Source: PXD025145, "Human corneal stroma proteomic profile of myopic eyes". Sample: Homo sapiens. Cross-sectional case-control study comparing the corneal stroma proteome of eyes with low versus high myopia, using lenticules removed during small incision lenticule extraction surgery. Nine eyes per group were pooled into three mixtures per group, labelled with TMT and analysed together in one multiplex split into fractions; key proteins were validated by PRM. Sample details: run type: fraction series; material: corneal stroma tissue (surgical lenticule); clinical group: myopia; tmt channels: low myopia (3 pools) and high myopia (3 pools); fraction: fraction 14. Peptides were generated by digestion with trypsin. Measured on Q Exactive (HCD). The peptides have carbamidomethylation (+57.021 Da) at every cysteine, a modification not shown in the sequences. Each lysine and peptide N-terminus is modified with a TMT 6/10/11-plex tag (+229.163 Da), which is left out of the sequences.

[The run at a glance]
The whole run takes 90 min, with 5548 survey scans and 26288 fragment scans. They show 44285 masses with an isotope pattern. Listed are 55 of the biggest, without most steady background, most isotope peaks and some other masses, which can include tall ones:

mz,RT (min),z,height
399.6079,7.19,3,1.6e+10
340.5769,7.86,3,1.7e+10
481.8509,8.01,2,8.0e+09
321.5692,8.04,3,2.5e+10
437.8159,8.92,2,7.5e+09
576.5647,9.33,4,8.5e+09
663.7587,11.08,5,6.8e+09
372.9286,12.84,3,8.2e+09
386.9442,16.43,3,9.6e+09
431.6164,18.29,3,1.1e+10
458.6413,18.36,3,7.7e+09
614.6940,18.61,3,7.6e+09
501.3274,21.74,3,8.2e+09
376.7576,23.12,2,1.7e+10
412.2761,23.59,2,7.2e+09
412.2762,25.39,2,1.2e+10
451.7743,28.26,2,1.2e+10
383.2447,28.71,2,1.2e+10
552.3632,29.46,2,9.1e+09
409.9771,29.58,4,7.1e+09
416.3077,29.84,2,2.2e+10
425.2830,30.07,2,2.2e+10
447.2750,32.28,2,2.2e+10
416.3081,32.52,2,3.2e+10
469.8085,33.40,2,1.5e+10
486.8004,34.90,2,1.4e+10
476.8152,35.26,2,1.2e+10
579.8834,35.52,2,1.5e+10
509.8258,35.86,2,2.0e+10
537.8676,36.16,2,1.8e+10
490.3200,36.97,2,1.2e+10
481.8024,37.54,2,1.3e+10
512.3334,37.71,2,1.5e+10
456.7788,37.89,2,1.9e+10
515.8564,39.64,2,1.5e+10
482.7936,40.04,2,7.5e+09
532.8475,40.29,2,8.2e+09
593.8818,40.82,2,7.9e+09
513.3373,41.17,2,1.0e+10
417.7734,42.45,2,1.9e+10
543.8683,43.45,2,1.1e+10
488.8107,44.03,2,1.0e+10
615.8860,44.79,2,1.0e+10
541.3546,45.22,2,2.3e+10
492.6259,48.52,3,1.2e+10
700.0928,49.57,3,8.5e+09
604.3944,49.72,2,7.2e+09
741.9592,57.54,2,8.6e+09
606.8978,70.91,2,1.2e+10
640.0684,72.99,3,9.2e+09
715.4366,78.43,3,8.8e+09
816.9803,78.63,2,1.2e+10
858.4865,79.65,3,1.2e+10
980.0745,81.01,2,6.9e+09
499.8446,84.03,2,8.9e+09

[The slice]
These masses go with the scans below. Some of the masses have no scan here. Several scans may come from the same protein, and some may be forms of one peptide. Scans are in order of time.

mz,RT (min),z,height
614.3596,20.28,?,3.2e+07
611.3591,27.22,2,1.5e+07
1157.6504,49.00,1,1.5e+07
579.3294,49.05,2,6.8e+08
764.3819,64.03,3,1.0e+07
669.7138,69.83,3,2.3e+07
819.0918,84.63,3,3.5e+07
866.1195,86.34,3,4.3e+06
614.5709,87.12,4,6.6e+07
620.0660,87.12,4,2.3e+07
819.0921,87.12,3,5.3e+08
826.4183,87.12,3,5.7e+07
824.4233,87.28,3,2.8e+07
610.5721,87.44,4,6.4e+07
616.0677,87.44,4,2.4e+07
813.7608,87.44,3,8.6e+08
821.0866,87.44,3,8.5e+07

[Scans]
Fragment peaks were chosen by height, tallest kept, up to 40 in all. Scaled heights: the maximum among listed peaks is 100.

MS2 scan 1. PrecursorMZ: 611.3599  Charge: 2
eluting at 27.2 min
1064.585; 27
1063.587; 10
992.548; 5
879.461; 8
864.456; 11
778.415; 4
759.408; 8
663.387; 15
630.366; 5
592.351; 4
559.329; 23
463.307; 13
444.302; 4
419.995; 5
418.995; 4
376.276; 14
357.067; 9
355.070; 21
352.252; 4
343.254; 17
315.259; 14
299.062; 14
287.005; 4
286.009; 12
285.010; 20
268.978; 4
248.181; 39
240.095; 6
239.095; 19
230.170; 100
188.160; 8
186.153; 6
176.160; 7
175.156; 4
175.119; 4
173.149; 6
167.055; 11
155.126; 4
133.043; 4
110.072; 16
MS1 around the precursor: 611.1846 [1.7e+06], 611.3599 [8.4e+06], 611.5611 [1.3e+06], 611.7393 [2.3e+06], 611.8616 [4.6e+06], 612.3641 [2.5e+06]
ID: LTDAESK
Conf.: near certain
Not ruled out: none in contention
From: Angiopoietin-related protein 7 (ANGPTL7, O43827)
Interpreted peaks:
intact tag	230.170
a1	315.259
b1	343.254
y1	376.276
b2	444.302
y2	463.307
b3	559.329
y3	592.351
b4	630.366
y4	663.387
b5	759.408
y5	778.415
y6	879.461

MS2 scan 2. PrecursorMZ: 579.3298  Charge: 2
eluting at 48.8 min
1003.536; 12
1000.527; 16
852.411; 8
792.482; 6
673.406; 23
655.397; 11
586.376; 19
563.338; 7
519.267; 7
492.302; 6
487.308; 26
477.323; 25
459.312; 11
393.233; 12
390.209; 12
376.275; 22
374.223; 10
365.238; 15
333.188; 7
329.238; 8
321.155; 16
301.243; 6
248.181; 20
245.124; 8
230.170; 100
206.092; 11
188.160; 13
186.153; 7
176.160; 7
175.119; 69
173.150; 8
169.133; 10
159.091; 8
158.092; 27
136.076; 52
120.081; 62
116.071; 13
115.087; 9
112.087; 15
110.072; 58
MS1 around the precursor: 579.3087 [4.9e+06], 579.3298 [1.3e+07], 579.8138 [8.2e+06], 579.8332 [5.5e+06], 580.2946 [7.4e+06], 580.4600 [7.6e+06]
ID: SGLVSFYR
Conf.: near certain
Not ruled out: none in contention
From: Angiopoietin-related protein 7 (ANGPTL7, O43827)
Interpreted peaks:
immonium R-NH3	112.087
immonium F	120.081
immonium Y	136.076
y1-NH3	158.092
y1	175.119
intact tag	230.170
y2-NH3	321.155
b2	374.223
a3	459.312
b3	487.308
b4	586.376
b5-H2O	655.397
b5	673.406

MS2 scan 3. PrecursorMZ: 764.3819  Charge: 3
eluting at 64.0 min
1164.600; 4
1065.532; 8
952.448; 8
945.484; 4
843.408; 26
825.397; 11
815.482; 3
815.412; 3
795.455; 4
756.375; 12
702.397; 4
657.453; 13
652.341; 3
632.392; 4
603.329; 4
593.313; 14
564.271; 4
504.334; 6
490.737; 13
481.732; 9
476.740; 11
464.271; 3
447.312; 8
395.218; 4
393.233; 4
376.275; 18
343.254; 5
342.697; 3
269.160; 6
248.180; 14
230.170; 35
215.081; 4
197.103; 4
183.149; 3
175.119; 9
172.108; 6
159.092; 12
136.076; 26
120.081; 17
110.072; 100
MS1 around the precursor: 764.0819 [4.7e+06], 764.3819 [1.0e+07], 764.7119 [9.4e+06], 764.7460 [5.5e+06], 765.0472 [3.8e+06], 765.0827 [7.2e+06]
ID: YAEYSHFVLGNELNSYR
Conf.: near certain
Not ruled out: none in contention
From: Angiopoietin-related protein 7 (ANGPTL7, O43827)
Interpreted peaks:
immonium H	110.072
immonium F	120.081
immonium Y	136.076
y1	175.119
intact tag	230.170
b1	393.233
b2	464.271
b6-H2O^2	481.732
b6^2	490.737
b7^2	564.271
b3	593.313
y5	652.341
b4	756.375
a5	815.412
b5-H2O	825.397
b5	843.408
y8	952.448
y9	1065.532
y10	1164.600

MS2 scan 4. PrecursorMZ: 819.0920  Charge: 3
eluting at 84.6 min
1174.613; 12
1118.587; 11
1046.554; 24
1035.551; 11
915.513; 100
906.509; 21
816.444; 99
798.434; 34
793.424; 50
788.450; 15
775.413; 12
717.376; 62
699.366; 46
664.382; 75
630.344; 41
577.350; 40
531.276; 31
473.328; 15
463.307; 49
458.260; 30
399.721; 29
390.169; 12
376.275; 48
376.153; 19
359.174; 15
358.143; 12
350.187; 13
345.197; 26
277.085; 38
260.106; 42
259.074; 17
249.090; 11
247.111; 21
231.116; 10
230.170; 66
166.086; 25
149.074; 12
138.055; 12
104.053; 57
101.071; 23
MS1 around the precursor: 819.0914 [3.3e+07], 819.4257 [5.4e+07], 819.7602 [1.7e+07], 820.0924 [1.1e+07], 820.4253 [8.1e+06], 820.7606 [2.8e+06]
ID: DWVSVVMQVM[Oxidation]ELESNSK
Conf.: near certain
Not ruled out: none in contention
From: Angiopoietin-related protein 7 (ANGPTL7, O43827)
Interpreted peaks:
immonium Q	101.071
immonium M	104.053
intact tag	230.170
internal-VM	231.116
internal-VM[Oxidation]	247.111
internal-M[Oxidation]E-CO	249.090
internal-M[Oxidation]E-H2O	259.074
internal-MQ	260.106
internal-M[Oxidation]E	277.085
b1	345.197
internal-VM[Oxidation]E-H2O	358.143
internal-VMQ	359.174
internal-VM[Oxidation]E	376.153
y1	376.275
internal-M[Oxidation]EL	390.169
y2	463.307
b2	531.276
y3	577.350
b3	630.344
y4	664.382
b4-H2O	699.366
b4	717.376
y5-H2O	775.413
a5	788.450
y5	793.424
b5-H2O	798.434
b5	816.444
y6	906.509
b6	915.513
y7	1035.551
b7	1046.554
y8-CH4SO	1118.587
b8	1174.613

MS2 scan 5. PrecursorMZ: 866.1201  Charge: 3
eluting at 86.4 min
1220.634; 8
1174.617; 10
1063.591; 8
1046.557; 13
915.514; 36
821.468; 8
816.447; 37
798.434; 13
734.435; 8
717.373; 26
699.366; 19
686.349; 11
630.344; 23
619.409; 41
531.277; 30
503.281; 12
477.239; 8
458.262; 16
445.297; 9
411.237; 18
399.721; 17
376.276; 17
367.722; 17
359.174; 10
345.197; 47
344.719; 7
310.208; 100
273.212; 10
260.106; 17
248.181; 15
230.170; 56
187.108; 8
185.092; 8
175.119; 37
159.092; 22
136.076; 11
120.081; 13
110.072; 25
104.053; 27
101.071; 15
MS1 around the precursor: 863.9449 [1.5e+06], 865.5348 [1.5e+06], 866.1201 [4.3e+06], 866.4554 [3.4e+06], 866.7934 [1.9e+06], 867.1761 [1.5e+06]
Compared with scan 4, the neutral mass is about 141.08 Da heavier. Recurring here: that scan's b1, b2, b3, b4, b5, b6, b7 and b8.
ID: DWVSVVMQVMELESN[Deamidated]SKR
Conf.: near certain
Not ruled out: none in contention
From: Angiopoietin-related protein 7 (ANGPTL7, O43827)
Interpreted peaks:
immonium Q	101.071
immonium M	104.053
immonium W	159.092
y1	175.119
internal-VS	187.108
intact tag	230.170
internal-MQ	260.106
y3^2	310.208
b1	345.197
internal-VMQ	359.174
y4^2	367.722
y5^2	411.237
internal-SK	445.297
a2	503.281
b2	531.277
y3	619.409
b3	630.344
b4-H2O	699.366
b4	717.373
y4	734.435
b5-H2O	798.434
b5	816.447
y5	821.468
b6	915.514
b7	1046.557
y7	1063.591
b8	1174.617

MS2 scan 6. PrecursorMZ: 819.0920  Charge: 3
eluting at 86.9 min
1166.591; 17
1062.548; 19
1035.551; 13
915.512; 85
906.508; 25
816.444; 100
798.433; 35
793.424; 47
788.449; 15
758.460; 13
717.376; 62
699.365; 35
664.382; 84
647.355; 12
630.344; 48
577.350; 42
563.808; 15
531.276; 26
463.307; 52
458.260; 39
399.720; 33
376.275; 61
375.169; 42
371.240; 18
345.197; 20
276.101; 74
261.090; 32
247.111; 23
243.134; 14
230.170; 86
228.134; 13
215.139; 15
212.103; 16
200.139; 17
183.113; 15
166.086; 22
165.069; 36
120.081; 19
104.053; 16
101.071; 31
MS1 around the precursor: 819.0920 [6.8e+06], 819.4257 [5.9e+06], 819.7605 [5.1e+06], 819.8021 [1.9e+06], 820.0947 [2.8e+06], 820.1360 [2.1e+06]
The same precursor as scan 4, but 2 min later. A modification may sit on another residue here, which would move the fragments between the two sites. Recurring here: that scan's b6, y1, y2, y3, y4, y5, y6 and y7.
ID: DWVSVVM[Oxidation]QVMELESNSK
Conf.: near certain
Not ruled out: none in contention
From: Angiopoietin-related protein 7 (ANGPTL7, O43827)
Interpreted peaks:
immonium Q	101.071
immonium M	104.053
internal-QV-CO	200.139
internal-EL-CO	215.139
internal-QV	228.134
intact tag	230.170
internal-EL	243.134
internal-VM[Oxidation]	247.111
internal-ME	261.090
internal-M[Oxidation]Q	276.101
b1	345.197
internal-VM[Oxidation]Q	375.169
y1	376.275
y2	463.307
b2	531.276
y3	577.350
b3	630.344
y4-NH3	647.355
y4	664.382
b4-H2O	699.365
b4	717.376
a5	788.449
y5	793.424
b5-H2O	798.433
b5	816.444
y6	906.508
b6	915.512
y7	1035.551
b7	1062.548
y8	1166.591

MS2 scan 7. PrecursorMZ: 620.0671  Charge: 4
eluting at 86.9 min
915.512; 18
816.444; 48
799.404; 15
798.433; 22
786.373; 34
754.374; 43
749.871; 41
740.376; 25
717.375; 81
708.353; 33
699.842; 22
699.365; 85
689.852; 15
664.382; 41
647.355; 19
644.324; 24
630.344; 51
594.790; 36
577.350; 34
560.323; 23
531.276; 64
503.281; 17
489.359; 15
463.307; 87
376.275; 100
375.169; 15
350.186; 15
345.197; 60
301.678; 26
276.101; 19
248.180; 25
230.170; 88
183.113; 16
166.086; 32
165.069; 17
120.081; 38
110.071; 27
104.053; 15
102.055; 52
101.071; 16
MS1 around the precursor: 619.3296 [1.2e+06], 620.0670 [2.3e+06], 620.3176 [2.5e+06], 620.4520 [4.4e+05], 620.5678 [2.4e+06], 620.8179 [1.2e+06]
Relative to scan 4, this peptide measures about 21.99 Da heavier. The peaks in common include scan 4's b3, b4, b5, b6, y1, y2, y3 and y4.
ID: DWVSVVM[Oxidation]QVMELESNSK, carrying a sodium ion in place of a proton (+21.982 Da) at an undetermined site
Conf.: very likely
Not ruled out: DWVSVVMQVM[Oxidation]ELESNSK, carrying a sodium ion in place of a proton (+21.982 Da) at an undetermined site (long shot)
The doubt is over which residue is modified.
From: Angiopoietin-related protein 7 (ANGPTL7, O43827)
Interpreted peaks, assuming the first:
immonium Q	101.071
immonium E	102.055
immonium M	104.053
intact tag	230.170
internal-M[Oxidation]Q	276.101
b1	345.197
internal-VM[Oxidation]Q	375.169
y1	376.275
y2	463.307
a2	503.281
b2	531.276
y3-NH3	560.323
y3	577.350
y8^2	594.790
b3	630.344
y9^2	644.324
y4-NH3	647.355
y4	664.382
b4-H2O	699.365
y10-NH3^2	699.842
y10^2	708.353
b4	717.375
b5-H2O	798.433
b5	816.444
b6	915.512

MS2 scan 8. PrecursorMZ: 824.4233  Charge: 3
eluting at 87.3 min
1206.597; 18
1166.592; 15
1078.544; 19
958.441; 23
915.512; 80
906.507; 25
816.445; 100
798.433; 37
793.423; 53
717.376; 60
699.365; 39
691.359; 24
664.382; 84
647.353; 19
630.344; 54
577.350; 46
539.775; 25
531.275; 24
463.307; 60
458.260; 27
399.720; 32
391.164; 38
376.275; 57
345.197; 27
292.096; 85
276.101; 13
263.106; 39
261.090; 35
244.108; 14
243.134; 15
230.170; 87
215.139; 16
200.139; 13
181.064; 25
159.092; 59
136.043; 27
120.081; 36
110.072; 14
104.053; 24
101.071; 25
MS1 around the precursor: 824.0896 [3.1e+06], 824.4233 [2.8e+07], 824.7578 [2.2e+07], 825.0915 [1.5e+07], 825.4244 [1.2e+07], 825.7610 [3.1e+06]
Compared with scan 4, this peptide measures about 15.99 Da heavier. Recurring here: scan 4's b5, b6, y1, y2, y3, y4, y5 and y6.
ID: DWVSVVM[Oxidation]QVM[Oxidation]ELESNSK
Conf.: near certain
Not ruled out: none in contention
From: Angiopoietin-related protein 7 (ANGPTL7, O43827)
Interpreted peaks:
immonium Q	101.071
immonium M	104.053
immonium W	159.092
internal-EL-CO	215.139
intact tag	230.170
internal-EL	243.134
internal-M[Oxidation]Q	276.101
b1	345.197
y1	376.275
y2	463.307
b2	531.275
y3	577.350
b3	630.344
y4-NH3	647.353
y4	664.382
b4-H2O	699.365
b4	717.376
y5	793.423
b5-H2O	798.433
b5	816.445
y6	906.507
b6	915.512

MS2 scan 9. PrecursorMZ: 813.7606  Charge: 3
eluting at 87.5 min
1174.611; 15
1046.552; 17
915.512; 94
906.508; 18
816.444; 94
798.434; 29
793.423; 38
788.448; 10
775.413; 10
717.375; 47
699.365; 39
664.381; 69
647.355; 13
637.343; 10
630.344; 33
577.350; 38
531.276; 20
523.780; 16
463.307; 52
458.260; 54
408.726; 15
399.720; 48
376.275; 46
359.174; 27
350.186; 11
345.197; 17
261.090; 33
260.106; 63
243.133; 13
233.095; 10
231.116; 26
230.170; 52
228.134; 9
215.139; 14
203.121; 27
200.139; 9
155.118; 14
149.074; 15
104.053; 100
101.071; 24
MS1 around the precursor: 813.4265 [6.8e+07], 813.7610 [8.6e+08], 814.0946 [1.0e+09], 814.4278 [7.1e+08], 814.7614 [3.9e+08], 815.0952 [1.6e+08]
Relative to scan 4, this peptide measures about 15.99 Da lighter. Recurring here: that scan's b7, b8, y1, y2, y3, y4, y5 and y6.
ID: DWVSVVMQVMELESNSK
Conf.: near certain
Not ruled out: none in contention
From: Angiopoietin-related protein 7 (ANGPTL7, O43827)
Interpreted peaks:
immonium Q	101.071
immonium M	104.053
internal-QV-CO	200.139
internal-VM-CO	203.121
internal-EL-CO	215.139
internal-QV	228.134
intact tag	230.170
internal-VM	231.116
internal-ME-CO	233.095
internal-EL	243.133
internal-MQ	260.106
internal-ME	261.090
b1	345.197
internal-VMQ	359.174
y1	376.275
y2	463.307
b2	531.276
y3	577.350
b3	630.344
y4-NH3	647.355
y4	664.381
b4-H2O	699.365
b4	717.375
y5-H2O	775.413
a5	788.448
y5	793.423
b5-H2O	798.434
b5	816.444
y6	906.508
b6	915.512
b7	1046.552
b8	1174.611

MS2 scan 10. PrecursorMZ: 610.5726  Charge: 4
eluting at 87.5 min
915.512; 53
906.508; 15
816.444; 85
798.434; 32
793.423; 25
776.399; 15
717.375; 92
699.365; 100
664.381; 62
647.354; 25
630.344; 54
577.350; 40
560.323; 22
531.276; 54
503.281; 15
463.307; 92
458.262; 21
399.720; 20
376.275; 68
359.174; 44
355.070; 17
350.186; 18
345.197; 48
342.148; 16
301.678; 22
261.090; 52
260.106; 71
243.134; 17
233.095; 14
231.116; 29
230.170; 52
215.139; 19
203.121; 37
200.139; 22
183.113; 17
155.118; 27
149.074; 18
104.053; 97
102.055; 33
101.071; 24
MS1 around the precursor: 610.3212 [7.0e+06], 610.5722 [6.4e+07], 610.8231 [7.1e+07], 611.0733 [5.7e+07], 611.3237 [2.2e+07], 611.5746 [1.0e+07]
Same neutral mass as scan 9, at another charge and at about the same time. Recurring here: scan 9's b5, b6, y1, y2, y3, y4, y5 and y6.
ID: DWVSVVMQVMELESNSK
Conf.: near certain
Not ruled out: none in contention
From: Angiopoietin-related protein 7 (ANGPTL7, O43827)
Interpreted peaks:
immonium Q	101.071
immonium E	102.055
immonium M	104.053
internal-VM-CO	203.121
internal-EL-CO	215.139
intact tag	230.170
internal-VM	231.116
internal-ME-CO	233.095
internal-EL	243.134
internal-MQ	260.106
internal-ME	261.090
b1	345.197
internal-VMQ	359.174
y1	376.275
y2	463.307
a2	503.281
b2	531.276
y3-NH3	560.323
y3	577.350
b3	630.344
y4-NH3	647.354
y4	664.381
b4-H2O	699.365
b4	717.375
y5-NH3	776.399
y5	793.423
b5-H2O	798.434
b5	816.444
y6	906.508
b6	915.512

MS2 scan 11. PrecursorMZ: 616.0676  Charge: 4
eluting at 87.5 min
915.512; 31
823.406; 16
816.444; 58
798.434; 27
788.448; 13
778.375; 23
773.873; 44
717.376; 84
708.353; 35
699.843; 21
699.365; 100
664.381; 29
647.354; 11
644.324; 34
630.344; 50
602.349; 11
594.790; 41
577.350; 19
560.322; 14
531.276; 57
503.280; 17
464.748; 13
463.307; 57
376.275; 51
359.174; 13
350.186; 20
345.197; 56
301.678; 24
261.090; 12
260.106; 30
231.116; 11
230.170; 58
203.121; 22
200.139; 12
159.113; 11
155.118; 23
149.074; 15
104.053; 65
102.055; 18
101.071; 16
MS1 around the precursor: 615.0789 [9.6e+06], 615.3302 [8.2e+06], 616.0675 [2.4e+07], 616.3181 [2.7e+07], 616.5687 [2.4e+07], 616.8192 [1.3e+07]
Relative to scan 7, this peptide measures about 16.00 Da lighter. Shared peaks include scan 7's b6, y1, y2, y3, y4, y8^2, y9^2 and y10^2.
ID: DWVSVVMQVMELESNSK and a sodium ion in place of a proton (+21.982 Da), position not fixed by the fragments
Conf.: very likely
Not ruled out: none in contention
From: Angiopoietin-related protein 7 (ANGPTL7, O43827)
Interpreted peaks:
immonium Q	101.071
immonium E	102.055
immonium M	104.053
internal-VM-CO	203.121
intact tag	230.170
internal-VM	231.116
internal-MQ	260.106
b1	345.197
internal-VMQ	359.174
y1	376.275
y2	463.307
a2	503.280
b2	531.276
y3-NH3	560.322
y3	577.350
y8^2	594.790
a3	602.349
b3	630.344
y9^2	644.324
y4-NH3	647.354
y4	664.381
b4-H2O	699.365
y10-NH3^2	699.843
y10^2	708.353
b4	717.376
y11^2	773.873
a5	788.448
b5-H2O	798.434
b5	816.444
y12^2	823.406
b6	915.512

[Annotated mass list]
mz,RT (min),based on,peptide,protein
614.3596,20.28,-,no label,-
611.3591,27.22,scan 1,LTDAESK,ANGPTL7
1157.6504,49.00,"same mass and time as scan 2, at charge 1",SGLVSFYR,ANGPTL7
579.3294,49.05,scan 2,SGLVSFYR,ANGPTL7
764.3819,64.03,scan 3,YAEYSHFVLGNELNSYR,ANGPTL7
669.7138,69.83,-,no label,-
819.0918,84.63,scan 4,DWVSVVMQVM[Oxidation]ELESNSK,ANGPTL7
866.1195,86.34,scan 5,DWVSVVMQVMELESN[Deamidated]SKR,ANGPTL7
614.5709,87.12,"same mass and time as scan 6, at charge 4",DWVSVVM[Oxidation]QVMELESNSK,ANGPTL7
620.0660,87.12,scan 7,DWVSVVM[Oxidation]QVMELESNSK with a sodium ion in place of a proton (+21.982 Da) (unlocalised) (site uncertain),ANGPTL7
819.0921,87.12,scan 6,DWVSVVM[Oxidation]QVMELESNSK,ANGPTL7
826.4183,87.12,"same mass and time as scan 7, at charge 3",DWVSVVM[Oxidation]QVMELESNSK + a sodium ion in place of a proton (+21.982 Da) (site open) (site uncertain),ANGPTL7
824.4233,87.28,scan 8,DWVSVVM[Oxidation]QVM[Oxidation]ELESNSK,ANGPTL7
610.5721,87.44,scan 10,DWVSVVMQVMELESNSK,ANGPTL7
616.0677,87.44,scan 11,"DWVSVVMQVMELESNSK, carrying a sodium ion in place of a proton (+21.982 Da) at an undetermined site",ANGPTL7
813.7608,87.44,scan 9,DWVSVVMQVMELESNSK,ANGPTL7
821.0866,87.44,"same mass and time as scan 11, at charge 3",DWVSVVMQVMELESNSK with a sodium ion in place of a proton (+21.982 Da) (unlocalised),ANGPTL7

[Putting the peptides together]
- Scans 1, 2, 3, 4, 5, 6, 7, 8, 9, 10 and 11: 5 peptides of Angiopoietin-related protein 7 (ANGPTL7, O43827). These scans cover residues 73-90, 95-101, 179-186 and 232-248 of its 346 residues.